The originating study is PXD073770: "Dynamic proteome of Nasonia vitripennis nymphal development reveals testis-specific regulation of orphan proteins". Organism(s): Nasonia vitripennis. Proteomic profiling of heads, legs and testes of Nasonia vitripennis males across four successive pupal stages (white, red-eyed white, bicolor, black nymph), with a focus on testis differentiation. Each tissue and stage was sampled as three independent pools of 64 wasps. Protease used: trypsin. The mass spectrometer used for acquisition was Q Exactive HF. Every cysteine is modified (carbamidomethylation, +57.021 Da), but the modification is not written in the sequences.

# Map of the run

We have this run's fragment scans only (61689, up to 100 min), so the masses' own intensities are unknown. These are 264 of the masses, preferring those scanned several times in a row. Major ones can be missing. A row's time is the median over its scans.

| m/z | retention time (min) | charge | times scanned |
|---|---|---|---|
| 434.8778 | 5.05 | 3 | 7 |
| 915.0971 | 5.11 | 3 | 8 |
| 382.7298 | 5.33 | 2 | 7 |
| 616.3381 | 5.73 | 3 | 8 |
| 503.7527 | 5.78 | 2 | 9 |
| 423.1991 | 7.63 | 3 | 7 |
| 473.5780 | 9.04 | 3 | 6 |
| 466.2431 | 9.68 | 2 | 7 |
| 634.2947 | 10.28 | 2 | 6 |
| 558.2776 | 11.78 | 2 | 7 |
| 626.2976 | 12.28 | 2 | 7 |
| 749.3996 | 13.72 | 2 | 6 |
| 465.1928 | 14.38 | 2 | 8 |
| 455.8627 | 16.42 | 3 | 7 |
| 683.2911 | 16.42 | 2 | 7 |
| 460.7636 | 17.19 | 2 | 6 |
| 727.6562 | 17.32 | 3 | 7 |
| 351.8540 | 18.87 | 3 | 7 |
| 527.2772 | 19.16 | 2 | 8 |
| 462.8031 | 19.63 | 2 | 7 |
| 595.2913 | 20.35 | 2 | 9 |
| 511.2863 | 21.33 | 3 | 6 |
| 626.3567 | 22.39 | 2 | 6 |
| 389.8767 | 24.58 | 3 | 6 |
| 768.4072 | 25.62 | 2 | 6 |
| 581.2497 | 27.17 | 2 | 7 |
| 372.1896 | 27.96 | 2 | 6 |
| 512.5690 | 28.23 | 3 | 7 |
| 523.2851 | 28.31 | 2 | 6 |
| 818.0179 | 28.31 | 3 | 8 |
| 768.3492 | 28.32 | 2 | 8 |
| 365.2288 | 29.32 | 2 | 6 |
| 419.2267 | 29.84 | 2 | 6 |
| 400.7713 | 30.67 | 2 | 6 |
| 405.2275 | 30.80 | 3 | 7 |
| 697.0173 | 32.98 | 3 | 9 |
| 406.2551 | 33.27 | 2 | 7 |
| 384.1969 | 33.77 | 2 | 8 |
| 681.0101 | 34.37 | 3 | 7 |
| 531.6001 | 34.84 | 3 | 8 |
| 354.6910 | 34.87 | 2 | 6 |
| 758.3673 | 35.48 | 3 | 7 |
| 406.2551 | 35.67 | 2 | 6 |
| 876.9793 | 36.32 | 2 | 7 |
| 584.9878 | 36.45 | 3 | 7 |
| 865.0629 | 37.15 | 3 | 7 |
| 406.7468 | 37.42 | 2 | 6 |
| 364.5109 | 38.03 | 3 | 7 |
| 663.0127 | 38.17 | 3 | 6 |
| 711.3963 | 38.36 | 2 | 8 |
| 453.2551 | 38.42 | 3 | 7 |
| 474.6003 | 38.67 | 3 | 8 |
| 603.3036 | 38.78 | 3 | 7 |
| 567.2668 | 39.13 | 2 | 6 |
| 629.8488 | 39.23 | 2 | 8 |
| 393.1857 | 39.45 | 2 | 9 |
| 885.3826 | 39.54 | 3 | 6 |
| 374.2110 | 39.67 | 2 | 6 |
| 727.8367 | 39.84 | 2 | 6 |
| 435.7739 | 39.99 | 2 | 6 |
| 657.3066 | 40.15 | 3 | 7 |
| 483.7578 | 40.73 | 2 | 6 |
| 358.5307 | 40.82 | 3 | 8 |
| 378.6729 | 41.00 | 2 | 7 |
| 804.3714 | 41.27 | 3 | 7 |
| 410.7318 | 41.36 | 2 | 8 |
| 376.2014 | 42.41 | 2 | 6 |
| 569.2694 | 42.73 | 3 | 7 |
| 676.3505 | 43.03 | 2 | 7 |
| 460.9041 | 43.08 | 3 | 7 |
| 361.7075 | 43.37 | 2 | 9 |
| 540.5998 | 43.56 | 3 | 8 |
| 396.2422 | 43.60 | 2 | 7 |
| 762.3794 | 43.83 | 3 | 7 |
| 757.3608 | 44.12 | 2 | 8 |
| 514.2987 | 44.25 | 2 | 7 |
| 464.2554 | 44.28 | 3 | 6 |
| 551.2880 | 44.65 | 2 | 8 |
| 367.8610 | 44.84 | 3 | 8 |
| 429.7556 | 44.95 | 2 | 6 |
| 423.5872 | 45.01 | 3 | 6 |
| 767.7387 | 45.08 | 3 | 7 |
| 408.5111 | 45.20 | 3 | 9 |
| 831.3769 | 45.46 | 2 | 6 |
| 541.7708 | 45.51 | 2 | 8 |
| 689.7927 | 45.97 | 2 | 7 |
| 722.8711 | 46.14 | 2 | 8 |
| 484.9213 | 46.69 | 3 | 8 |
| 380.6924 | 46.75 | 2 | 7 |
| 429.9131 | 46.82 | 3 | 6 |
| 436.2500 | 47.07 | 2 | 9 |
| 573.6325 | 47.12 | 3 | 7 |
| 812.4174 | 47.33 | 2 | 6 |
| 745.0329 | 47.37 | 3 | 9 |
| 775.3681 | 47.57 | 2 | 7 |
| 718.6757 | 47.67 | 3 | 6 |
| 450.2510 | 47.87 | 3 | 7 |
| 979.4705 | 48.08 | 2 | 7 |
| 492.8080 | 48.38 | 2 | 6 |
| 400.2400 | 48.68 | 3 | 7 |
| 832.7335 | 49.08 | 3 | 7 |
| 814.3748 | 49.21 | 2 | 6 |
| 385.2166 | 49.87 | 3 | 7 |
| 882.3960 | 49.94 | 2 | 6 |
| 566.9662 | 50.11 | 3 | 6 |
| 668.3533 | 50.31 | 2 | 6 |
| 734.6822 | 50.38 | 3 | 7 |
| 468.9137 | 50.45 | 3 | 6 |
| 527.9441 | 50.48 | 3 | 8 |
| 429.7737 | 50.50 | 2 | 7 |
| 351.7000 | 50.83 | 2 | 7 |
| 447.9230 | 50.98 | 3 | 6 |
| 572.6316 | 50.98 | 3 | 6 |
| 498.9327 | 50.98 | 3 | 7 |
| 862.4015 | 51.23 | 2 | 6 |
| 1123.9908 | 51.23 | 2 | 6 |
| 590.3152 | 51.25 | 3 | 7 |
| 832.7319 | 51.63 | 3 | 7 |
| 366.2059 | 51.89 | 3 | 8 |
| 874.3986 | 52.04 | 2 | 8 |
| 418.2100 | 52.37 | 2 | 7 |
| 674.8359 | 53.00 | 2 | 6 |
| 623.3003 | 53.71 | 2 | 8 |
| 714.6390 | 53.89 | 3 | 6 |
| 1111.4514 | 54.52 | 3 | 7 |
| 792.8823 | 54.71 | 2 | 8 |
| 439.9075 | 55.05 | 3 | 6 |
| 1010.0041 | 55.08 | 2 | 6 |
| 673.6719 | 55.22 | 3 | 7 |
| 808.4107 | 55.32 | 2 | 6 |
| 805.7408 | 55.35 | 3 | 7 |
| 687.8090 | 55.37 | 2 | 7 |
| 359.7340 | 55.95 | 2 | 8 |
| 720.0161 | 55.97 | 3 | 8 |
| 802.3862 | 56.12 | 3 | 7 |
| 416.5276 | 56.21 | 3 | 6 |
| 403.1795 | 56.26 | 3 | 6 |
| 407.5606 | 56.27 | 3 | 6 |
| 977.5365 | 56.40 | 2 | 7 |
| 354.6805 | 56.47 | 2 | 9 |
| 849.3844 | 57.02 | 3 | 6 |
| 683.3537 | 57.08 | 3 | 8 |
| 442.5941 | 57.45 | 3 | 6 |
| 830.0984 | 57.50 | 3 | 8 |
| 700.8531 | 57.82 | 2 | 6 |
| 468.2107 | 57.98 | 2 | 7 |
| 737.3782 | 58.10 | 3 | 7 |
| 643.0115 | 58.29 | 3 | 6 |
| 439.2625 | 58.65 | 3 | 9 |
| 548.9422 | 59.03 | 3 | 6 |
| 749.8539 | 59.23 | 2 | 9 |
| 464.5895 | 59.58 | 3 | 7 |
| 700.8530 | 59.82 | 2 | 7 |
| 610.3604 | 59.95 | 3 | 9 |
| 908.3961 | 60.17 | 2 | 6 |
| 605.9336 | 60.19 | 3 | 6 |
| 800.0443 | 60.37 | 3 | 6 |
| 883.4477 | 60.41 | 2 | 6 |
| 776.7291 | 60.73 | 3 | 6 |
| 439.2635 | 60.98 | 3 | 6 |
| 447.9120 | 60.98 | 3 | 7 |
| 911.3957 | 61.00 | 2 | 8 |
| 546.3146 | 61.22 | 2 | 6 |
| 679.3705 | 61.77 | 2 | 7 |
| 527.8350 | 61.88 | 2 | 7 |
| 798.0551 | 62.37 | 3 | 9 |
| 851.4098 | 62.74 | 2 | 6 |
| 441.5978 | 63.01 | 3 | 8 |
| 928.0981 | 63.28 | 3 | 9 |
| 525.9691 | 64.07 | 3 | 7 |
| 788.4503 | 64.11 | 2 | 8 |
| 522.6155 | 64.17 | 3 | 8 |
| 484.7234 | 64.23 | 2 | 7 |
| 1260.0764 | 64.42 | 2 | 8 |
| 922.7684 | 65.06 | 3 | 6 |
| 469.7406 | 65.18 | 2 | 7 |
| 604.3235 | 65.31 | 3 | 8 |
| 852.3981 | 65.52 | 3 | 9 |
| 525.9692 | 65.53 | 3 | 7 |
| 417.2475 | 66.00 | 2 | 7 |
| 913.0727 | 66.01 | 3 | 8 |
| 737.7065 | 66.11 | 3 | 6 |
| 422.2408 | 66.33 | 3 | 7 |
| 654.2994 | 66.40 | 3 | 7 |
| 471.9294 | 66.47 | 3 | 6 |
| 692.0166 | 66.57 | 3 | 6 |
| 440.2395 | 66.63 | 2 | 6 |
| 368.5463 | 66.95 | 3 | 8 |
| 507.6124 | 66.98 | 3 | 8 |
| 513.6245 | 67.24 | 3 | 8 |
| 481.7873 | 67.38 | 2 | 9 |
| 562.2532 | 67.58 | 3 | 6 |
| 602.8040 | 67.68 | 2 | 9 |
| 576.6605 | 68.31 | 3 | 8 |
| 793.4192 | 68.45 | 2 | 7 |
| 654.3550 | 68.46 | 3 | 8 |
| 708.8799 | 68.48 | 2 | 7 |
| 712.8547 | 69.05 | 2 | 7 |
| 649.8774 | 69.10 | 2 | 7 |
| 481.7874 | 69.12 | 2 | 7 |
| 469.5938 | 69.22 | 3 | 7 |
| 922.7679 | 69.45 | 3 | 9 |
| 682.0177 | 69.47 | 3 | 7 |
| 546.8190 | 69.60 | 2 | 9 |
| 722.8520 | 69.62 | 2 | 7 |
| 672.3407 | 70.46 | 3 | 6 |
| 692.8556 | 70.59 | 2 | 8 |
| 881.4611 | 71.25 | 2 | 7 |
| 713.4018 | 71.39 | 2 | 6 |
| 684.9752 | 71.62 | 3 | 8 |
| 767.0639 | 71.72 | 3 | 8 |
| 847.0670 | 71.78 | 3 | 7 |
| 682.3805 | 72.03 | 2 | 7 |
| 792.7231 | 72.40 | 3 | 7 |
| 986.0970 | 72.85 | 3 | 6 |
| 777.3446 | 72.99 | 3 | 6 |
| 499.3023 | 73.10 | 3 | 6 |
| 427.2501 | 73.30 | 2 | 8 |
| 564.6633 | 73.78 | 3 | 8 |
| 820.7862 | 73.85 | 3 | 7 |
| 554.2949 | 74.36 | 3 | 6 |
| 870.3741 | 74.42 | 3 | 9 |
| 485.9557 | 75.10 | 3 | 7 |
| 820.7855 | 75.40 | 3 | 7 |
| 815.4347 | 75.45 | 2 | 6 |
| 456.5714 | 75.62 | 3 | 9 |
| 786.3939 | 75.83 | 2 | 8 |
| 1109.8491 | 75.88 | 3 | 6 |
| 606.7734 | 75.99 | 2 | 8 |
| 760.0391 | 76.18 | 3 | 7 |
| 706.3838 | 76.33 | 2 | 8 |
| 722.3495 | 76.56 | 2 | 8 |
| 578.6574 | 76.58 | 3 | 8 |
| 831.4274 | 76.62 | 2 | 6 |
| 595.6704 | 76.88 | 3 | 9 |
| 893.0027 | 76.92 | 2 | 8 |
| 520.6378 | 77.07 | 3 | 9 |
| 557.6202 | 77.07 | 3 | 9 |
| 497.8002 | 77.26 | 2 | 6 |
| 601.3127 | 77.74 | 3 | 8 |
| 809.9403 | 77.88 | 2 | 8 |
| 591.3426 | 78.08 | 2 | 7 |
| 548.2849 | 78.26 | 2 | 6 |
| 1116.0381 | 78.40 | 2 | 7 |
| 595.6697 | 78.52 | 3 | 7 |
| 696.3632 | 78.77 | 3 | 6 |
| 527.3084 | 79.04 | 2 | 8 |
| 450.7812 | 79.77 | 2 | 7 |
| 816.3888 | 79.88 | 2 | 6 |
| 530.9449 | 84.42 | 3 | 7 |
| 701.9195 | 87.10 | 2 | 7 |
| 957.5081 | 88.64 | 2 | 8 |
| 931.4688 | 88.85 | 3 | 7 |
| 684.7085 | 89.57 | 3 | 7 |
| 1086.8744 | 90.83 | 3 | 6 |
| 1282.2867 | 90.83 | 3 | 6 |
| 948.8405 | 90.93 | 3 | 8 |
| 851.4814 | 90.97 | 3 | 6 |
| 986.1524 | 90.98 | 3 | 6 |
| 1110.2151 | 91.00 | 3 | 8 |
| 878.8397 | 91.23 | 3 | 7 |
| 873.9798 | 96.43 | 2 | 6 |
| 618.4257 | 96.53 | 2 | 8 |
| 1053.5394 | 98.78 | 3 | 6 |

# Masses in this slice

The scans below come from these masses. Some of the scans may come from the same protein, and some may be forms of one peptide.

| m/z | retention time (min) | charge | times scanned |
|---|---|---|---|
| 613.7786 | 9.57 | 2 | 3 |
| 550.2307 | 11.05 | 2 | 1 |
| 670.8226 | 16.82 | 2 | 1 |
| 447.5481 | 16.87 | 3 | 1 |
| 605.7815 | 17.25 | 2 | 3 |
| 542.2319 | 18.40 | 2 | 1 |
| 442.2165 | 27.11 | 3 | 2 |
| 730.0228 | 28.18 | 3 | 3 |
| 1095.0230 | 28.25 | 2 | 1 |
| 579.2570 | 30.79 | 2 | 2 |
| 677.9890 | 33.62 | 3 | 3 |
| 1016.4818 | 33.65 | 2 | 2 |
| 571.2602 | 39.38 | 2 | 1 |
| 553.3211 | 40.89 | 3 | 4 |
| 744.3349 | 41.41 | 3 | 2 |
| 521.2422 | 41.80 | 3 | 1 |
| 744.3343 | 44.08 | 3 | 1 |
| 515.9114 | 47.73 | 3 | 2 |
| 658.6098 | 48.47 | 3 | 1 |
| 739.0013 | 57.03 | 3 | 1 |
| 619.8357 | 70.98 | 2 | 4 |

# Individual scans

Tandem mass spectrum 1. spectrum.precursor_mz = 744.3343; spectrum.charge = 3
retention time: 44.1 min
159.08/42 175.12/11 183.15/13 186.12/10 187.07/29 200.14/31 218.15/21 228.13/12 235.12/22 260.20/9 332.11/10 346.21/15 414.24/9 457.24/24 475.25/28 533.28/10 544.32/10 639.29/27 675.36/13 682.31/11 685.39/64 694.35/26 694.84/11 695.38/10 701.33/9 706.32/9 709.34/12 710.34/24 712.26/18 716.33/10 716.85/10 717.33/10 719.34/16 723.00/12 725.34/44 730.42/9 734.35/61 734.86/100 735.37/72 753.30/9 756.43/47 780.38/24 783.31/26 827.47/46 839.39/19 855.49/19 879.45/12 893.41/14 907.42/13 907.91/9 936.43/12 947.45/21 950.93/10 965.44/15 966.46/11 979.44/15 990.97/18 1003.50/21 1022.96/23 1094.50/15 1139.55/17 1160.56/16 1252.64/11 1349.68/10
What it could be:
1. DASGSAM(ox)DRYFHNEMDKLK (50%)
2. DASGSAMDRYFHNEM(ox)DKLK (40%)
Positional isomers that this scan does not fully resolve.
Source protein: Inosine-5'-monophosphate dehydrogenase (A0A7M7T9R4)
Annotation (first sequence):
* 159.08 = a2
* 187.07 = b2
* 260.20 = y2
* 682.31 = y17+++
* 723.00 = prec-CH4SO+++
* 907.42 = y14++
* 947.45 = y16-CH4SO++
* 950.93 = y15++
* 979.44 = y16++
* 990.97 = y17-CH4SO++
* 1022.96 = y17++

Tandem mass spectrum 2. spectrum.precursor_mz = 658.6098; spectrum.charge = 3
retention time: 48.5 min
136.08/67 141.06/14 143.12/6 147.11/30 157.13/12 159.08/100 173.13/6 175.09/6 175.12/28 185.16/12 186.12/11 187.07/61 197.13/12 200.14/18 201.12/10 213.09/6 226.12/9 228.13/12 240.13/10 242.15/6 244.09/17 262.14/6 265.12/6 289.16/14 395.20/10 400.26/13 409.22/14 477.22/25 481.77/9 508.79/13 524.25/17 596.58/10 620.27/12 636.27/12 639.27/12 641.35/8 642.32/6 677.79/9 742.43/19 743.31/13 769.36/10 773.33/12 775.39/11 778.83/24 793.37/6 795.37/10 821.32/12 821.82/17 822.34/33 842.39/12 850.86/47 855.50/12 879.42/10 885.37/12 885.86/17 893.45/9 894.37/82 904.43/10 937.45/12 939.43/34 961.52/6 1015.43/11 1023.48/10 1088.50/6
What it could be:
1. DASGSAMDRYFHNEMDK (99%)
Source protein: Inosine-5'-monophosphate dehydrogenase (A0A7M7T9R4)
Annotation:
* 136.08 = immonium Y
* 147.11 = y1
* 159.08 = a2
* 187.07 = b2
* 244.09 = internal NE
* 262.14 = y2
* 596.58 = y15+++
* 620.27 = y9++
* 636.27 = y5
* 677.79 = y10++
* 743.31 = y11++
* 773.33 = y6
* 778.83 = y12++
* 822.34 = y13++
* 850.86 = y14++
* 885.37 = y15-H2O++
* 885.86 = y15-NH3++
* 894.37 = y15++

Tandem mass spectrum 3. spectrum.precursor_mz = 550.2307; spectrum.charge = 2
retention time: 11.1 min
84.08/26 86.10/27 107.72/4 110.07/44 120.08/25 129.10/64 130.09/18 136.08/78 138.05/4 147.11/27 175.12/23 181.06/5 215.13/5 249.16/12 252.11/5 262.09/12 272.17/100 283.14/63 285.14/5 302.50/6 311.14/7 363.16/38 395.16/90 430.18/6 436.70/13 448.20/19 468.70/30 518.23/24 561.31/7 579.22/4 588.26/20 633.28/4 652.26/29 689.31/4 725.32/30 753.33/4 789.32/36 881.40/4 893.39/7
What it could be:
1. YFHNEM(ox)DK (95%)
Source protein: Inosine-5'-monophosphate dehydrogenase (A0A7M7T9R4)
Annotation:
* 84.08 = immonium K-NH3
* 110.07 = immonium H
* 120.08 = immonium F
* 129.10 = y1-H2O
* 130.09 = y1-NH3
* 136.08 = immonium Y
* 147.11 = y1
* 252.11 = internal HN
* 283.14 = a2
* 285.14 = internal FH
* 311.14 = b2
* 363.16 = y6-CH4SO++
* 395.16 = y6++
* 430.18 = b3-H2O
* 436.70 = y7-CH4SO++
* 448.20 = b3
* 468.70 = y7++
* 518.23 = prec-CH4SO++
* 588.26 = y5-CH4SO
* 652.26 = y5
* 725.32 = y6-CH4SO
* 789.32 = y6

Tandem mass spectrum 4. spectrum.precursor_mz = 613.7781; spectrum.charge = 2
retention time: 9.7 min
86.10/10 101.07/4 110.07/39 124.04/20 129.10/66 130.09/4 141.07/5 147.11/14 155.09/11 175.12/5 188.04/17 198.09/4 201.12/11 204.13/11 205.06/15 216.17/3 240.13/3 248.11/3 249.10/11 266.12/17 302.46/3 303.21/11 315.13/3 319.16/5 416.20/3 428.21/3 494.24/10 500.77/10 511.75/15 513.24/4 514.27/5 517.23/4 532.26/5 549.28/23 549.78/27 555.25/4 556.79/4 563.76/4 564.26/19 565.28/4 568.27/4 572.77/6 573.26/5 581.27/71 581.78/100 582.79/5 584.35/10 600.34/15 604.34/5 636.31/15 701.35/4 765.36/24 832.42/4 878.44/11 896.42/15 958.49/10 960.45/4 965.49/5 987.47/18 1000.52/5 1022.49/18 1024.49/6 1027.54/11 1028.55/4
What it could be:
1. GM(ox)GSIEAM(ox)DRK (99%)
Source protein: Inosine-5'-monophosphate dehydrogenase (A0A7M7T9R4)
Annotation:
* 86.10 = immonium L/I
* 129.10 = y1-H2O
* 130.09 = y1-NH3
* 141.07 = b2-CH4SO
* 147.11 = y1
* 198.09 = b3-CH4SO
* 205.06 = b2
* 303.21 = y2
* 511.75 = y9++
* 565.28 = y4
* 581.78 = prec-CH4SO++
* 636.31 = y5
* 701.35 = y6-CH4SO
* 765.36 = y6
* 878.44 = y7
* 958.49 = y9-CH4SO
* 1022.49 = y9

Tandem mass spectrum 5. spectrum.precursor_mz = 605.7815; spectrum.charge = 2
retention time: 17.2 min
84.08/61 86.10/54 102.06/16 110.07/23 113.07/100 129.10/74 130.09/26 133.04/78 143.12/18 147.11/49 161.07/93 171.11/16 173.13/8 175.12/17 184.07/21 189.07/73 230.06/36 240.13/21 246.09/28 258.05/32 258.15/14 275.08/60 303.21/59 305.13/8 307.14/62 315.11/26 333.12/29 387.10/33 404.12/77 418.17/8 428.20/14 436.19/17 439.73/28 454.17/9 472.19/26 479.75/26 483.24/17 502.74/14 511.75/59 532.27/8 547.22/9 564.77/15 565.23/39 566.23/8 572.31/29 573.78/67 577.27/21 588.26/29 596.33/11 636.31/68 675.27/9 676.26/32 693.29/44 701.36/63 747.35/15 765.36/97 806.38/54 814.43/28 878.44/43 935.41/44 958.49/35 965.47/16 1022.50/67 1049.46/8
Relative to scan 4, this peptide measures about 15.99 Da lighter. The peaks in common include that scan's y1, y2, y5, y6, y7, y9 and y9++. Shifted by that mass: that scan's b2 to 189.07.
What it could be:
1. GMGSIEAM(ox)DRK (99%)
Source protein: Inosine-5'-monophosphate dehydrogenase (A0A7M7T9R4)
Annotation:
* 84.08 = immonium K-NH3
* 86.10 = immonium L/I
* 102.06 = immonium E
* 129.10 = y1-H2O
* 130.09 = y1-NH3
* 147.11 = y1
* 161.07 = a2
* 189.07 = b2
* 240.13 = internal GSI-H2O
* 246.09 = b3
* 258.15 = internal GSI
* 303.21 = y2
* 305.13 = a4
* 315.11 = b4-H2O
* 333.12 = b4
* 428.20 = b5-H2O
* 439.73 = y7++
* 479.75 = y9-CH4SO++
* 483.24 = y8++
* 502.74 = y9-H2O++
* 511.75 = y9++
* 572.31 = y5-CH4SO
* 573.78 = prec-CH4SO++
* 577.27 = y10++
* 636.31 = y5
* 701.36 = y6-CH4SO
* 747.35 = y6-H2O
* 765.36 = y6
* 878.44 = y7
* 958.49 = y9-CH4SO
* 965.47 = y8
* 1022.50 = y9

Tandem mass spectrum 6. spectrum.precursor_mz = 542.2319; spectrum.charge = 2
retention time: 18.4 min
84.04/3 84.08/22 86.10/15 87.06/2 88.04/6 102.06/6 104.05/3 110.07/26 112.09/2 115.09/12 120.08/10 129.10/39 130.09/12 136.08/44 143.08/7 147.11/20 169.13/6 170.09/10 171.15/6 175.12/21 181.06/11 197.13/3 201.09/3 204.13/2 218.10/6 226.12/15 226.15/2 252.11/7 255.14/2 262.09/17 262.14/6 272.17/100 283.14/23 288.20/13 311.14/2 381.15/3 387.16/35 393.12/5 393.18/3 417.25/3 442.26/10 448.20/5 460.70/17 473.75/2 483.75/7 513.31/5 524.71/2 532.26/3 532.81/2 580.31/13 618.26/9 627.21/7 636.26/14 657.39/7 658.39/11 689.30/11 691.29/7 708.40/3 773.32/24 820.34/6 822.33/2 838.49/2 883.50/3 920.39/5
Compared with scan 3, the neutral mass is about 16.00 Da lighter. Shared peaks include scan 3's b2, b3 and y1. Shifted by that mass, divided by the ion's charge: that scan's y5 to 636.26, y6 to 773.32, y6++ to 387.16, y7++ to 460.70.
What it could be:
1. YFHNEMDK (99%)
Source protein: Inosine-5'-monophosphate dehydrogenase (A0A7M7T9R4)
Annotation:
* 84.04 = immonium E-H2O
* 84.08 = immonium K-NH3
* 87.06 = immonium N
* 88.04 = immonium D
* 102.06 = immonium E
* 104.05 = immonium M
* 110.07 = immonium H
* 120.08 = immonium F
* 129.10 = y1-H2O
* 130.09 = y1-NH3
* 136.08 = immonium Y
* 147.11 = y1
* 262.14 = y2
* 283.14 = a2
* 311.14 = b2
* 381.15 = internal HNE
* 387.16 = y6++
* 393.18 = y3
* 448.20 = b3
* 460.70 = y7++
* 636.26 = y5
* 691.29 = b5
* 773.32 = y6
* 822.33 = b6
* 920.39 = y7
Looks chimeric with: NM(ox)MAACDPR, charge 2, m/z 541.21; its peaks: y1 175.12, b2 262.09, y2 272.17, b3 393.12, y5 618.26, y6 689.30, y7 820.34

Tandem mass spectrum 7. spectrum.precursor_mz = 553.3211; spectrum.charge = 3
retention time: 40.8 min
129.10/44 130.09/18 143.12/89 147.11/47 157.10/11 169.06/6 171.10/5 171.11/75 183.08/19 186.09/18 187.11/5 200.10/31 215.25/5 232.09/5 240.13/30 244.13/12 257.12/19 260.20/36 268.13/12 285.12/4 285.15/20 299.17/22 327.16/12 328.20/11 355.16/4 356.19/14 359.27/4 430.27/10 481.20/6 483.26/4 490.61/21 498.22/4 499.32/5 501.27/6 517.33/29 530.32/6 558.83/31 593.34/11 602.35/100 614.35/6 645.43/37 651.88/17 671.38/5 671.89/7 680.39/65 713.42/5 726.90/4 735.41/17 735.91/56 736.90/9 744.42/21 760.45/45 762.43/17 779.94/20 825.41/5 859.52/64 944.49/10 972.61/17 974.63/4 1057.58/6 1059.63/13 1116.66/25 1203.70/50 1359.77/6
What it could be:
1. VAQGVSGSIVDKGTVLK (99%)
Source protein: Inosine-5'-monophosphate dehydrogenase (A0A7M7T9R4)
Annotation:
* 129.10 = y1-H2O
* 130.09 = y1-NH3
* 143.12 = a2
* 147.11 = y1
* 157.10 = internal GV
* 171.11 = b2
* 186.09 = internal QG
* 187.11 = internal VS
* 200.10 = internal AQ
* 232.09 = internal SGS
* 244.13 = internal DK
* 257.12 = internal AQG
* 260.20 = y2
* 285.15 = internal QGV
* 299.17 = b3
* 328.20 = a4
* 356.19 = b4
* 359.27 = y3
* 430.27 = y8++
* 499.32 = y5-H2O
* 517.33 = y5
* 530.32 = y10++
* 558.83 = y11++
* 593.34 = y12-H2O++
* 602.35 = y12++
* 645.43 = y6
* 651.88 = y13++
* 671.38 = y14-H2O++
* 671.89 = y14-NH3++
* 680.39 = y14++
* 735.41 = y15-H2O++
* 735.91 = y15-NH3++
* 744.42 = y15++
* 760.45 = y7
* 779.94 = y16++
* 859.52 = y8
* 972.61 = y9
* 1059.63 = y10
* 1116.66 = y11
* 1203.70 = y12
* 1359.77 = y14

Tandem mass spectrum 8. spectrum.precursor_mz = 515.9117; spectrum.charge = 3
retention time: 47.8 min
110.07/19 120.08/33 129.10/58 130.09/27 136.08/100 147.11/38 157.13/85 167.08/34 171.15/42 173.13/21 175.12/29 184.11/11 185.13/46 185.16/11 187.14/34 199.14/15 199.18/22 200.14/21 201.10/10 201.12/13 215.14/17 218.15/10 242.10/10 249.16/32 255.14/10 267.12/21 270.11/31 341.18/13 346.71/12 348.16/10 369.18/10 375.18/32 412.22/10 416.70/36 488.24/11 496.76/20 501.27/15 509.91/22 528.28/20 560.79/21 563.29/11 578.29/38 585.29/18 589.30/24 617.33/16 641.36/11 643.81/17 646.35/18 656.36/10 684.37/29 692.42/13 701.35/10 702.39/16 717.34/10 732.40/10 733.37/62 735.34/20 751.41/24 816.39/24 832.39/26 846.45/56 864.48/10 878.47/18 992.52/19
What it could be:
1. QMMYNGELRFEK (99%)
Source protein: Inosine-5'-monophosphate dehydrogenase (A0A7M7T9R4)
Annotation:
* 120.08 = immonium F
* 129.10 = y1-H2O
* 130.09 = y1-NH3
* 136.08 = immonium Y
* 147.11 = y1
* 242.10 = b2-H2O
* 346.71 = y5++
* 488.24 = y8-NH3++
* 496.76 = y8++
* 509.91 = prec-H2O+++
* 578.29 = y9++
* 643.81 = y10++
* 692.42 = y5
* 878.47 = y7
* 992.52 = y8

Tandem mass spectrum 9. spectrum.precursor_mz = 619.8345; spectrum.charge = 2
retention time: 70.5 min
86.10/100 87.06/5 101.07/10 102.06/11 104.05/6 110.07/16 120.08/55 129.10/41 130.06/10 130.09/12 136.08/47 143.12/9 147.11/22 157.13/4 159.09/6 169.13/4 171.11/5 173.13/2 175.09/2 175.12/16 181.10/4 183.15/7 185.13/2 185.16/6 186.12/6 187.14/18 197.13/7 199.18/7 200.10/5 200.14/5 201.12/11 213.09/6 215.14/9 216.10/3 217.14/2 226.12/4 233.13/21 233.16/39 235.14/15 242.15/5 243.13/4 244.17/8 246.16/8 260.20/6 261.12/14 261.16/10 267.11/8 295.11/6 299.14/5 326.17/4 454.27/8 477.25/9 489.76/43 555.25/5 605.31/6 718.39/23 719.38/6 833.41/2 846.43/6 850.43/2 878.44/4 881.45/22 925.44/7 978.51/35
What it could be:
1. FLPYLQCGIK (99%)
Source protein: Inosine-5'-monophosphate dehydrogenase (A0A7M7T9R4)
Annotation:
* 86.10 = immonium L/I
* 101.07 = immonium Q
* 120.08 = immonium F
* 129.10 = y1-H2O
* 130.09 = y1-NH3
* 136.08 = immonium Y
* 143.12 = internal GI-CO
* 147.11 = y1
* 171.11 = internal GI
* 233.13 = internal PY-CO
* 233.16 = a2
* 242.15 = internal LQ
* 260.20 = y2
* 261.12 = internal PY
* 261.16 = b2
* 477.25 = y4
* 489.76 = y8++
* 605.31 = y5
* 718.39 = y6
* 881.45 = y7
* 978.51 = y8

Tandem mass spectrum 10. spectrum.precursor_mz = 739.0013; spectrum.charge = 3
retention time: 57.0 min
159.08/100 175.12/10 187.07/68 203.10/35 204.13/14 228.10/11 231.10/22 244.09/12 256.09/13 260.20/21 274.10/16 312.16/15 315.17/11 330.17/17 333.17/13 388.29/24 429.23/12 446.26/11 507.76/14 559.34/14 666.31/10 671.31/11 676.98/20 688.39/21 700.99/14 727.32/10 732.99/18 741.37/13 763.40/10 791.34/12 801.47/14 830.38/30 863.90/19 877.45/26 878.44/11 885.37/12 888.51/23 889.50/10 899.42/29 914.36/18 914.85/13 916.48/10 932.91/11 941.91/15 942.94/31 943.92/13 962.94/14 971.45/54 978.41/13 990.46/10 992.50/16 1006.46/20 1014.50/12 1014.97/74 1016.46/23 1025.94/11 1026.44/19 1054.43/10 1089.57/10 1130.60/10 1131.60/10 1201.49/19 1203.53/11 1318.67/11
Relative to scan 2, this peptide measures about 241.17 Da heavier. Recurring here: that scan's b2. Shifted by that mass, divided by the ion's charge: that scan's y1 to 388.29 (y3 here), y5 to 877.45 (y7 here), y6 to 1014.50 (y8 here), y11++ to 863.90 (y13++ here), y12++ to 899.42 (y14++ here).
What it could be:
1. DASGSAMDRYFHNEMDKLK (99%)
Source protein: Inosine-5'-monophosphate dehydrogenase (A0A7M7T9R4)
Annotation:
* 159.08 = a2
* 187.07 = b2
* 244.09 = internal NE
* 256.09 = b3-H2O
* 260.20 = y2
* 274.10 = b3
* 388.29 = y3
* 507.76 = y8++
* 676.98 = y17+++
* 732.99 = prec-H2O+++
* 763.40 = y6
* 863.90 = y13++
* 877.45 = y7
* 899.42 = y14++
* 914.36 = b16++
* 942.94 = y15++
* 962.94 = y16-NH3++
* 971.45 = y16++
* 978.41 = b17++
* 1006.46 = y17-NH3++
* 1014.50 = y8
* 1014.97 = y17++
* 1025.94 = b18-H2O++
* 1026.44 = b18-NH3++
* 1054.43 = b10
* 1201.49 = b11

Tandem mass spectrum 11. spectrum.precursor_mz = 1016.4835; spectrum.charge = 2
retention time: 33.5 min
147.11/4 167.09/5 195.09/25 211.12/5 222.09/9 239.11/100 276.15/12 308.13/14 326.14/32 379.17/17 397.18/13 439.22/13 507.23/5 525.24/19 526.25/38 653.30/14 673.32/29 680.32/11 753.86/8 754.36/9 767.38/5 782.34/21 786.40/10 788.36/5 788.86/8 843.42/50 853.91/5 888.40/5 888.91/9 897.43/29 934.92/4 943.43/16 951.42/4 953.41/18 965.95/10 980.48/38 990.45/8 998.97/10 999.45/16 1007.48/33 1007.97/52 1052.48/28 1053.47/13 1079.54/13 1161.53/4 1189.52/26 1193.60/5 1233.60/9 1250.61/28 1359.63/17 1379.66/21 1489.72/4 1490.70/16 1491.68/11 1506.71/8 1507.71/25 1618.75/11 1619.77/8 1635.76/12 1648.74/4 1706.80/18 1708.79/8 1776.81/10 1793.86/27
What it could be:
1. THSAQQEGNVHGLFSYEK (99%)
Source protein: Inosine-5'-monophosphate dehydrogenase (A0A7M7T9R4)
Annotation:
* 147.11 = y1
* 167.09 = internal HG-CO
* 195.09 = internal HG
* 211.12 = a2
* 239.11 = b2
* 276.15 = y2
* 308.13 = b3-H2O
* 326.14 = b3
* 379.17 = b4-H2O
* 397.18 = b4
* 439.22 = y3
* 507.23 = b5-H2O
* 525.24 = b5
* 526.25 = y4
* 653.30 = b6
* 673.32 = y5
* 680.32 = b13++
* 753.86 = b14++
* 754.36 = y13++
* 782.34 = b7
* 786.40 = y6
* 788.36 = b15-H2O++
* 788.86 = b15-NH3++
* 843.42 = y7
* 853.91 = y15++
* 888.40 = y16-H2O++
* 888.91 = y16-NH3++
* 897.43 = y16++
* 934.92 = b17-NH3++
* 943.43 = b17++
* 953.41 = b9
* 965.95 = y17++
* 980.48 = y8
* 1007.48 = prec-H2O++
* 1007.97 = prec-NH3++
* 1052.48 = b10
* 1079.54 = y9
* 1161.53 = a11
* 1189.52 = b11
* 1193.60 = y10
* 1233.60 = y11-NH3
* 1250.61 = y11
* 1359.63 = b13
* 1379.66 = y12
* 1489.72 = y13-H2O
* 1490.70 = y13-NH3
* 1506.71 = b14
* 1507.71 = y13
* 1618.75 = y14-NH3
* 1635.76 = y14
* 1706.80 = y15
* 1776.81 = y16-NH3
* 1793.86 = y16

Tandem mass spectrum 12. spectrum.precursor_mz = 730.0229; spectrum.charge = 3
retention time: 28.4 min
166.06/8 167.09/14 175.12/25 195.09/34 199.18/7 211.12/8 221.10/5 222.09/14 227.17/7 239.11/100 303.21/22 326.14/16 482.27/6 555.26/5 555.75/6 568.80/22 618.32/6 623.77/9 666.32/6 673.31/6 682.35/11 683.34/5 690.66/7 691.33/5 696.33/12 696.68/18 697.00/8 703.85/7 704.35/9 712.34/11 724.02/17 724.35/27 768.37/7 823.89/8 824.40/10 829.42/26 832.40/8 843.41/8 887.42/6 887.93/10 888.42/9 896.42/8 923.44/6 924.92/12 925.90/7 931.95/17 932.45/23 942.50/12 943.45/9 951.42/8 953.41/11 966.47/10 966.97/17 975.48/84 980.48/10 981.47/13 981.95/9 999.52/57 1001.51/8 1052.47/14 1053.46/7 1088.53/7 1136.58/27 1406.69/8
Relative to scan 11, this peptide measures about 156.09 Da heavier. Shared peaks include scan 11's b2, b3, b9 and b10. Moved by the same mass: that scan's y1 to 303.21 (y2 here), y4 to 682.35 (y5 here), y5 to 829.42 (y6 here), y6 to 942.50 (y7 here), y7 to 999.52 (y8 here).
What it could be:
1. THSAQQEGNVHGLFSYEKR (99%)
Source protein: Inosine-5'-monophosphate dehydrogenase (A0A7M7T9R4)
Annotation:
* 167.09 = internal HG-CO
* 175.12 = y1
* 195.09 = internal HG
* 211.12 = a2
* 221.10 = b2-H2O
* 239.11 = b2
* 303.21 = y2
* 326.14 = b3
* 568.80 = y9++
* 618.32 = y10++
* 623.77 = b12++
* 682.35 = y5
* 696.33 = y18+++
* 696.68 = y18+++ M+1
* 724.02 = prec-H2O+++
* 724.35 = prec-NH3+++
* 768.37 = y13++
* 823.89 = y14-NH3++
* 824.40 = y14-NH3++ M+1
* 829.42 = y6
* 832.40 = y14++
* 887.93 = y15-NH3++
* 923.44 = y16-NH3++
* 931.95 = y16++
* 932.45 = y16++ M+1
* 942.50 = y7
* 953.41 = b9
* 966.47 = y17-H2O++
* 966.97 = y17-NH3++
* 975.48 = y17++
* 999.52 = y8
* 1052.47 = b10
* 1136.58 = y9
* 1406.69 = y12

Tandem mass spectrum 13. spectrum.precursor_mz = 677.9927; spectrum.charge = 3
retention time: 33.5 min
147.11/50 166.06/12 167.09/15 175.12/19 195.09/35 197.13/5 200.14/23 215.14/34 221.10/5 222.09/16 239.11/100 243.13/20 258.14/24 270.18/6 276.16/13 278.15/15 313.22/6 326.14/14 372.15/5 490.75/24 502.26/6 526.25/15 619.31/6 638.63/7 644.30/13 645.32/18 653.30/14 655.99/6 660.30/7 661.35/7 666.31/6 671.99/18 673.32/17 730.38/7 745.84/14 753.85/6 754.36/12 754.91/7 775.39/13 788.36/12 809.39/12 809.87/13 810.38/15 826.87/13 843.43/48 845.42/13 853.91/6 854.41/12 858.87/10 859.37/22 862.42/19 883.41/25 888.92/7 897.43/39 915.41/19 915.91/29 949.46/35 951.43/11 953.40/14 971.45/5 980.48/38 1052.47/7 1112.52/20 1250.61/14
Same neutral mass as scan 11, in a different charge state and at about the same time. The peaks in common include that scan's y4, y5, y7, y8, y11, y13++, y15++ and y16++.
What it could be:
1. THSAQQEGNVHGLFSYEK (90%)
Source protein: Inosine-5'-monophosphate dehydrogenase (A0A7M7T9R4)
Annotation:
* 147.11 = y1
* 167.09 = internal HG-CO
* 195.09 = internal HG
* 221.10 = b2-H2O
* 239.11 = b2
* 258.14 = y2-H2O
* 276.16 = y2
* 326.14 = b3
* 490.75 = y8++
* 526.25 = y4
* 644.30 = y17+++
* 653.30 = b6
* 671.99 = prec-H2O+++
* 673.32 = y5
* 745.84 = y13-NH3++
* 753.85 = b14++
* 754.36 = y13++
* 788.36 = b15-H2O++
* 809.39 = y14-H2O++
* 809.87 = y14-NH3++
* 843.43 = y7
* 853.91 = y15++
* 888.92 = y16-NH3++
* 897.43 = y16++
* 953.40 = b9
* 980.48 = y8
* 1052.47 = b10
* 1250.61 = y11

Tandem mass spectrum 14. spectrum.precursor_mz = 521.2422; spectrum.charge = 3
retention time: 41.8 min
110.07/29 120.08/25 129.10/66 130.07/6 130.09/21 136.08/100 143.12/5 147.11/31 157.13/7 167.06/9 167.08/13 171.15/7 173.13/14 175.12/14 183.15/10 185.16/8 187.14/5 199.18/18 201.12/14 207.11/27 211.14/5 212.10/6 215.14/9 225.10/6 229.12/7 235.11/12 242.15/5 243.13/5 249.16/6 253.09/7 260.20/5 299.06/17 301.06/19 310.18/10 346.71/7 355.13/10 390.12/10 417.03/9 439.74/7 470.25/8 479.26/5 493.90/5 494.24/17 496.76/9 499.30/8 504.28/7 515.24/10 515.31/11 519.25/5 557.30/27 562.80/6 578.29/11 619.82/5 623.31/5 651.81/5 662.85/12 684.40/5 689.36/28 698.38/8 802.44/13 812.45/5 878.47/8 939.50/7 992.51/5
Against scan 8, this peptide measures about 15.99 Da heavier. The peaks in common include scan 8's y1, y5++, y7, y8, y8++ and y9++. Shifted by that mass, divided by the ion's charge: scan 8's y10++ to 651.81.
What it could be:
1. QMM(ox)YNGELRFEK (95%)
Source protein: Inosine-5'-monophosphate dehydrogenase (A0A7M7T9R4)
Annotation:
* 120.08 = immonium F
* 129.10 = y1-H2O
* 130.09 = y1-NH3
* 136.08 = immonium Y
* 147.11 = y1
* 346.71 = y5++
* 390.12 = b3-NH3
* 439.74 = y7++
* 496.76 = y8++
* 515.24 = prec-H2O+++
* 578.29 = y9++
* 651.81 = y10++
* 878.47 = y7
* 992.51 = y8
Looks chimeric with: YASINAHLGIEQSR, charge 3, m/z 520.27; its peaks: y1 175.12, b2 235.11, y4 519.25, y6 689.36, y7 802.44, y8 939.50

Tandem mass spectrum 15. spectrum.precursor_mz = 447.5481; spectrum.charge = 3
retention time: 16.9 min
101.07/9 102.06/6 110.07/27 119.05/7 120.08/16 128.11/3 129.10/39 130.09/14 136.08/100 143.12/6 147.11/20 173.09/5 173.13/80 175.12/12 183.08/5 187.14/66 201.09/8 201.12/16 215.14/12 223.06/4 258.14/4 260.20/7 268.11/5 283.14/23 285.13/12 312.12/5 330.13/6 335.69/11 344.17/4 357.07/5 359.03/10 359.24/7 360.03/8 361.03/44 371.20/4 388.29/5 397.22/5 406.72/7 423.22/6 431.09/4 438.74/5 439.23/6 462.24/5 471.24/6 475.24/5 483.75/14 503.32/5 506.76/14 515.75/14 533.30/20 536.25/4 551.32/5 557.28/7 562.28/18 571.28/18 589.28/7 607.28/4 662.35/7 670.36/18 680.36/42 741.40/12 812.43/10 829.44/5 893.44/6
Against scan 3, this peptide measures about 241.18 Da heavier. Shared peaks include scan 3's y1. Moved by the same mass, divided by the ion's charge: scan 3's y5 to 893.44 (y7 here), y6++ to 515.75 (y8++ here), y7++ to 589.28 (y9++ here).
What it could be:
1. YFHNEM(ox)DKLK (99%)
Source protein: Inosine-5'-monophosphate dehydrogenase (A0A7M7T9R4)
Annotation:
* 102.06 = immonium E
* 110.07 = immonium H
* 120.08 = immonium F
* 129.10 = y1-H2O
* 130.09 = y1-NH3
* 136.08 = immonium Y
* 147.11 = y1
* 260.20 = y2
* 283.14 = a2
* 344.17 = y8+++
* 388.29 = y3
* 483.75 = y8-CH4SO++
* 503.32 = y4
* 515.75 = y8++
* 557.28 = y9-CH4SO++
* 589.28 = y9++
* 829.44 = y7-CH4SO
* 893.44 = y7

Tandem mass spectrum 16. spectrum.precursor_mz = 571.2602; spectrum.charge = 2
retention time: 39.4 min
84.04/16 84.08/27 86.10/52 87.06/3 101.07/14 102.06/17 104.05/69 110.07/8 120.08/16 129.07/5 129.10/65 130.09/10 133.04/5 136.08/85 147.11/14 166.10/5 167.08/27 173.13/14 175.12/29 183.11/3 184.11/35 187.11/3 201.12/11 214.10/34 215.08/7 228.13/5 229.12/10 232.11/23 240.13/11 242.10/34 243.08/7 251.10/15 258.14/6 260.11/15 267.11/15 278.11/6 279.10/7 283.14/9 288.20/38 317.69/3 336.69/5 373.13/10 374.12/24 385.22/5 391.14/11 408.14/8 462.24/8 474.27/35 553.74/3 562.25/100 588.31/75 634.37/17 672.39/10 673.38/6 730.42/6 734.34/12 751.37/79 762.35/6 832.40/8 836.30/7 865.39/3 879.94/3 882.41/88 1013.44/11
Relative to scan 8, this peptide measures about 404.21 Da lighter. Shifted by that mass: scan 8's y5 to 288.20 (y2 here), y7 to 474.27 (y4 here), y8 to 588.31 (y5 here).
What it could be:
1. QMMYNGELR (99%)
Source protein: Inosine-5'-monophosphate dehydrogenase (A0A7M7T9R4)
Annotation:
* 84.04 = immonium E-H2O
* 86.10 = immonium L/I
* 87.06 = immonium N
* 101.07 = a1
* 102.06 = immonium E
* 104.05 = immonium M
* 136.08 = immonium Y
* 175.12 = y1
* 232.11 = a2
* 242.10 = b2-H2O
* 243.08 = b2-NH3
* 260.11 = b2
* 278.11 = internal YN
* 288.20 = y2
* 373.13 = b3-H2O
* 374.12 = b3-NH3
* 391.14 = b3
* 474.27 = y4
* 562.25 = prec-H2O++
* 588.31 = y5
* 734.34 = y6-NH3
* 751.37 = y6
* 836.30 = b7-H2O
* 865.39 = y7-NH3
* 882.41 = y7

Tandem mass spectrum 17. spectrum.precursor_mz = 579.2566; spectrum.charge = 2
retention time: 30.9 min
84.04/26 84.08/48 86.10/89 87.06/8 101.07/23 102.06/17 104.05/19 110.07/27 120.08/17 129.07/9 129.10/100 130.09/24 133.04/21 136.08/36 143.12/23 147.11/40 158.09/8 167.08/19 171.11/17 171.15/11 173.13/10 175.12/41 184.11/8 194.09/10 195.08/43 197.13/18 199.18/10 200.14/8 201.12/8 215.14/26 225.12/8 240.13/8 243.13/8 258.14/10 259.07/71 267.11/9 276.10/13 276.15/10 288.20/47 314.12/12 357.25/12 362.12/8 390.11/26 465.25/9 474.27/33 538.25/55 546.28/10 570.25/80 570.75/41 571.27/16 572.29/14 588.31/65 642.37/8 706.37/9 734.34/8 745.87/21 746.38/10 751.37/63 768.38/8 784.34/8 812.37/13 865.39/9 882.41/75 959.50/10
Against scan 16, the neutral mass is about 15.99 Da heavier. Recurring here: scan 16's y1, y2, y4, y5, y6 and y7. Moved by the same mass: scan 16's b2 to 276.10.
What it could be:
1. QM(ox)MYNGELR (99%)
Source protein: Inosine-5'-monophosphate dehydrogenase (A0A7M7T9R4)
Annotation:
* 84.04 = immonium E-H2O
* 86.10 = immonium L/I
* 87.06 = immonium N
* 101.07 = a1
* 102.06 = immonium E
* 104.05 = immonium M
* 136.08 = immonium Y
* 158.09 = y1-NH3
* 175.12 = y1
* 215.14 = internal EL-CO
* 225.12 = internal EL-H2O
* 243.13 = internal EL
* 259.07 = b2-NH3
* 276.10 = b2
* 288.20 = y2
* 390.11 = b3-NH3
* 474.27 = y4
* 570.25 = prec-H2O++
* 588.31 = y5
* 734.34 = y6-NH3
* 751.37 = y6
* 865.39 = y7-NH3
* 882.41 = y7

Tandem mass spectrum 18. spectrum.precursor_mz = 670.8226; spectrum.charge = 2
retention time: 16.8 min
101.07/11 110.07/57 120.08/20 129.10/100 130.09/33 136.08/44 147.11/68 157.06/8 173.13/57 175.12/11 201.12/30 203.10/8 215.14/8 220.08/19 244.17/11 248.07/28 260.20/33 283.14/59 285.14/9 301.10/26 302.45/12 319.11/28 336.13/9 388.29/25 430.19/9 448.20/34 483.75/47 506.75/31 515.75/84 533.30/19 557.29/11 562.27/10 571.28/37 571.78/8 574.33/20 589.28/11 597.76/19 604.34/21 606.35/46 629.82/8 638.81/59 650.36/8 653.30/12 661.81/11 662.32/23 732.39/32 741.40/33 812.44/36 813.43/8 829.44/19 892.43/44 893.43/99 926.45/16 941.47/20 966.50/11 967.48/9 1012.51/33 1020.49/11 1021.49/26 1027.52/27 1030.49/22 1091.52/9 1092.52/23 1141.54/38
Same neutral mass as scan 15, in a different charge state and at about the same time. Recurring here: scan 15's y1, y2, y3, y7, y8++ and y9++.
What it could be:
1. YFHNEM(ox)DKLK (90%)
Source protein: Inosine-5'-monophosphate dehydrogenase (A0A7M7T9R4)
Annotation:
* 110.07 = immonium H
* 120.08 = immonium F
* 129.10 = y1-H2O
* 130.09 = y1-NH3
* 136.08 = immonium Y
* 147.11 = y1
* 260.20 = y2
* 283.14 = a2
* 388.29 = y3
* 430.19 = b3-H2O
* 448.20 = b3
* 483.75 = y8-CH4SO++
* 506.75 = y8-H2O++
* 515.75 = y8++
* 557.29 = y9-CH4SO++
* 589.28 = y9++
* 597.76 = b9++
* 650.36 = y5
* 661.81 = prec-H2O++
* 662.32 = prec-NH3++
* 829.44 = y7-CH4SO
* 893.43 = y7
* 966.50 = y8-CH4SO
* 1030.49 = y8
Looks chimeric with: CSAQCGTGIQTR, charge 2, m/z 669.80; its peaks: y1 175.12, b2 248.07, b3 319.11, y5 574.33, y7 732.39, y8 892.43, y9 1020.49

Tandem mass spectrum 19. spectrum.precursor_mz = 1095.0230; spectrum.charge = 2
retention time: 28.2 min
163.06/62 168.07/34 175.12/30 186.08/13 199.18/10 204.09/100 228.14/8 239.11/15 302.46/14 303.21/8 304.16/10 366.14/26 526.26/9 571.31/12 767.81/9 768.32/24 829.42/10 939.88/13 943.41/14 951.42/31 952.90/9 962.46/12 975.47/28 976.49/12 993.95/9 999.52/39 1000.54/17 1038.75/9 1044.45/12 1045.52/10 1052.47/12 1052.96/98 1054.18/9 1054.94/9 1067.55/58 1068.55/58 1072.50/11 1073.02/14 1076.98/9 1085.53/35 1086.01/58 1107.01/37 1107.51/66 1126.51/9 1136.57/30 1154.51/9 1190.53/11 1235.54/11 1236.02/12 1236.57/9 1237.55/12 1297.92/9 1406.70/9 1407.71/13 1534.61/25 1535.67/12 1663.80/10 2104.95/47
What it could be:
1. THSAQQEGNVHGLFSYEKR at M+1 (90%)
Source protein: Inosine-5'-monophosphate dehydrogenase (A0A7M7T9R4)
Annotation:
* 175.12 = y1
* 239.11 = b2
* 303.21 = y2
* 829.42 = y6
* 943.41 = b17++
* 975.47 = y17++
* 999.52 = y8
* 1052.47 = b10
* 1085.53 = prec-H2O++
* 1086.01 = prec-NH3++
* 1136.57 = y9
* 1406.70 = y12
* 1407.71 = y12 M+1
* 1663.80 = y14

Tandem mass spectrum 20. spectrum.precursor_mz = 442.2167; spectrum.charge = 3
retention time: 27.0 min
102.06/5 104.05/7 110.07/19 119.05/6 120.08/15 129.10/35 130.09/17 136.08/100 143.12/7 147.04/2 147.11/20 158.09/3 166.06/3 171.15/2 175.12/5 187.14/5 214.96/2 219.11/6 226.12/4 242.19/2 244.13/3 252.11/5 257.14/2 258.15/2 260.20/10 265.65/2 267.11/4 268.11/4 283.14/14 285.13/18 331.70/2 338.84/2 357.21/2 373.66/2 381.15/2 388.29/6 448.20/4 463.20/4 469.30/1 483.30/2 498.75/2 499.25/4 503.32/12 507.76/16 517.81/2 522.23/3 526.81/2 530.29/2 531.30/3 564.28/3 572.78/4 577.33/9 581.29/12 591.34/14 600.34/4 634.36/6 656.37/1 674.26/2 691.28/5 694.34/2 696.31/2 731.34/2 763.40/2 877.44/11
Against scan 15, the neutral mass is about 15.99 Da lighter. Recurring here: that scan's y1, y2, y3 and y4. Moved by the same mass, divided by the ion's charge: that scan's y7 to 877.44, y8++ to 507.76, y8+++ to 338.84, y9++ to 581.29.
What it could be:
1. YFHNEMDKLK (99%)
Source protein: Inosine-5'-monophosphate dehydrogenase (A0A7M7T9R4)
Annotation:
* 102.06 = immonium E
* 104.05 = immonium M
* 110.07 = immonium H
* 120.08 = immonium F
* 129.10 = y1-H2O
* 130.09 = y1-NH3
* 136.08 = immonium Y
* 147.11 = y1
* 242.19 = y2-H2O
* 244.13 = internal DK
* 252.11 = internal HN
* 257.14 = internal FH-CO
* 260.20 = y2
* 283.14 = a2
* 285.13 = internal FH
* 338.84 = y8+++
* 357.21 = internal DKL
* 381.15 = internal HNE
* 388.29 = y3
* 448.20 = b3
* 498.75 = y8-H2O++
* 499.25 = y8-NH3++
* 503.32 = y4
* 507.76 = y8++
* 572.78 = y9-NH3++
* 581.29 = y9++
* 634.36 = y5
* 674.26 = b5-NH3
* 691.28 = b5
* 763.40 = y6
* 877.44 = y7

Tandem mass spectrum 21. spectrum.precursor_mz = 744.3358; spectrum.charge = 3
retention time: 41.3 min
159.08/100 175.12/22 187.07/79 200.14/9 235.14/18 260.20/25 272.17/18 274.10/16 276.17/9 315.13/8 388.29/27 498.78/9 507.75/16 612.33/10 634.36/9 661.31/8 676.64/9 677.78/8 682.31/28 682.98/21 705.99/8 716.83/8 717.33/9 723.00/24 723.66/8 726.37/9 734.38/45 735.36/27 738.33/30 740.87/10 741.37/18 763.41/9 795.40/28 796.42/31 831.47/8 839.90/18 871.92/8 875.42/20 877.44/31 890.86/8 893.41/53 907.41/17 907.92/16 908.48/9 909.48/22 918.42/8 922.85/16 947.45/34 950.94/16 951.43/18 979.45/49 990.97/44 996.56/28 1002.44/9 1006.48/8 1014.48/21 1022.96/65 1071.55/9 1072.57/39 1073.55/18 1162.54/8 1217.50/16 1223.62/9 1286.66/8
Against scan 10, this peptide measures about 16.00 Da heavier. Shared peaks include that scan's b2, b3, y2, y3, y7 and y8++. Moved by the same mass, divided by the ion's charge: that scan's y15++ to 950.94, y16++ to 979.45, y17++ to 1022.96, y17+++ to 682.31.
What it could be:
1. DASGSAM(ox)DRYFHNEMDKLK (99%)
Source protein: Inosine-5'-monophosphate dehydrogenase (A0A7M7T9R4)
Annotation:
* 159.08 = a2
* 187.07 = b2
* 260.20 = y2
* 274.10 = b3
* 388.29 = y3
* 507.75 = y8++
* 634.36 = y5
* 677.78 = b12++
* 682.31 = y17+++
* 705.99 = y18+++
* 723.00 = prec-CH4SO+++
* 738.33 = prec-H2O+++
* 740.87 = y11++
* 877.44 = y7
* 947.45 = y16-CH4SO++
* 950.94 = y15++
* 979.45 = y16++
* 990.97 = y17-CH4SO++
* 1022.96 = y17++

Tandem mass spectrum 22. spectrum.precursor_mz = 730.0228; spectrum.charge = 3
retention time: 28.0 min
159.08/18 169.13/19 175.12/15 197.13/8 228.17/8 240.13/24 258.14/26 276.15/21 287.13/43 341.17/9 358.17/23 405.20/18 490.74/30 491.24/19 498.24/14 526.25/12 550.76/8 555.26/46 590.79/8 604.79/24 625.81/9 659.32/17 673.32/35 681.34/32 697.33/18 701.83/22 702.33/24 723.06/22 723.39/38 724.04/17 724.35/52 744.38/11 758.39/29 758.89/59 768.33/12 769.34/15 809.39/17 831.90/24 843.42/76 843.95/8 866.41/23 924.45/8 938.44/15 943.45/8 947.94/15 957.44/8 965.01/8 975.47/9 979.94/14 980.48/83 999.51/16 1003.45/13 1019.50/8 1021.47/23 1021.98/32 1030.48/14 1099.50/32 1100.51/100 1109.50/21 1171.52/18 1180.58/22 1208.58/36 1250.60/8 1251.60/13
Against scan 13, this peptide measures about 156.09 Da heavier. Recurring here: scan 13's y2, y4, y5, y7, y8, y8++ and y11. Moved by the same mass, divided by the ion's charge: that scan's b6 to 809.39 (b7 here), b9 to 1109.50 (b10 here), b14++ to 831.90 (b15++ here).
What it could be:
1. RTHSAQQEGNVHGLFSYEK (99%)
Source protein: Inosine-5'-monophosphate dehydrogenase (A0A7M7T9R4)
Annotation:
* 159.08 = internal SA
* 258.14 = y2-H2O
* 276.15 = y2
* 287.13 = internal SAQ
* 341.17 = b6++
* 405.20 = b7++
* 490.74 = y8++
* 498.24 = b9++
* 526.25 = y4
* 555.26 = b10++
* 604.79 = b11++
* 625.81 = y11++
* 673.32 = y5
* 681.34 = b6
* 701.83 = b13++
* 702.33 = b13++ M+1
* 724.35 = prec-NH3+++
* 809.39 = b7
* 831.90 = b15++
* 843.42 = y7
* 866.41 = b16-H2O++
* 938.44 = b8
* 947.94 = b17-H2O++
* 957.44 = y17-NH3++
* 980.48 = y8
* 1021.47 = b18++
* 1021.98 = b18++ M+1
* 1109.50 = b10
* 1180.58 = a11
* 1208.58 = b11
* 1250.60 = y11

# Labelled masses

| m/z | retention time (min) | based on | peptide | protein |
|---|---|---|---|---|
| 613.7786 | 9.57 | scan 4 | GM(ox)GSIEAM(ox)DRK | Inosine-5'-monophosphate dehydrogenase (A0A7M7T9R4) |
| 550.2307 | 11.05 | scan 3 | YFHNEM(ox)DK | Inosine-5'-monophosphate dehydrogenase (A0A7M7T9R4) |
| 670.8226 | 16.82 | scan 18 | YFHNEM(ox)DKLK | Inosine-5'-monophosphate dehydrogenase (A0A7M7T9R4) |
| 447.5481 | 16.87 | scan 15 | YFHNEM(ox)DKLK | Inosine-5'-monophosphate dehydrogenase (A0A7M7T9R4) |
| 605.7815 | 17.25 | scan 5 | GMGSIEAM(ox)DRK | Inosine-5'-monophosphate dehydrogenase (A0A7M7T9R4) |
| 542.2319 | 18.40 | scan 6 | YFHNEMDK | Inosine-5'-monophosphate dehydrogenase (A0A7M7T9R4) |
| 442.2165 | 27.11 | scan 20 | YFHNEMDKLK | Inosine-5'-monophosphate dehydrogenase (A0A7M7T9R4) |
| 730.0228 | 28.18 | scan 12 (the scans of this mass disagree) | THSAQQEGNVHGLFSYEKR | Inosine-5'-monophosphate dehydrogenase (A0A7M7T9R4) |
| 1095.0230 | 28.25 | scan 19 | THSAQQEGNVHGLFSYEKR at M+1 | Inosine-5'-monophosphate dehydrogenase (A0A7M7T9R4) |
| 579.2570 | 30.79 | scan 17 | QM(ox)MYNGELR | Inosine-5'-monophosphate dehydrogenase (A0A7M7T9R4) |
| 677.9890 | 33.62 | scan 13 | THSAQQEGNVHGLFSYEK | Inosine-5'-monophosphate dehydrogenase (A0A7M7T9R4) |
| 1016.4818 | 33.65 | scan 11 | THSAQQEGNVHGLFSYEK | Inosine-5'-monophosphate dehydrogenase (A0A7M7T9R4) |
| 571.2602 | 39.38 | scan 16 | QMMYNGELR | Inosine-5'-monophosphate dehydrogenase (A0A7M7T9R4) |
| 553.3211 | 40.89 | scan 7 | VAQGVSGSIVDKGTVLK | Inosine-5'-monophosphate dehydrogenase (A0A7M7T9R4) |
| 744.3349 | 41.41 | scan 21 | DASGSAM(ox)DRYFHNEMDKLK | Inosine-5'-monophosphate dehydrogenase (A0A7M7T9R4) |
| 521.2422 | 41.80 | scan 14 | QMM(ox)YNGELRFEK | Inosine-5'-monophosphate dehydrogenase (A0A7M7T9R4) |
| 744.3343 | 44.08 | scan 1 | DASGSAM(ox)DRYFHNEMDKLK (site uncertain) | Inosine-5'-monophosphate dehydrogenase (A0A7M7T9R4) |
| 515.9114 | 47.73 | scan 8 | QMMYNGELRFEK | Inosine-5'-monophosphate dehydrogenase (A0A7M7T9R4) |
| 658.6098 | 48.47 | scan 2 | DASGSAMDRYFHNEMDK | Inosine-5'-monophosphate dehydrogenase (A0A7M7T9R4) |
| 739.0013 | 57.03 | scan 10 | DASGSAMDRYFHNEMDKLK | Inosine-5'-monophosphate dehydrogenase (A0A7M7T9R4) |
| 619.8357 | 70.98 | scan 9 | FLPYLQCGIK | Inosine-5'-monophosphate dehydrogenase (A0A7M7T9R4) |

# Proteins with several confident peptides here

- Scans 1, 2, 3, 4, 5, 6, 7, 8, 9, 10, 11, 12, 13, 14, 15, 16, 17, 18, 19, 20, 21 and 22: 12 peptides of Inosine-5'-monophosphate dehydrogenase (A0A7M7T9R4). These scans cover residues 419-475 and 491-522 of its 524 residues.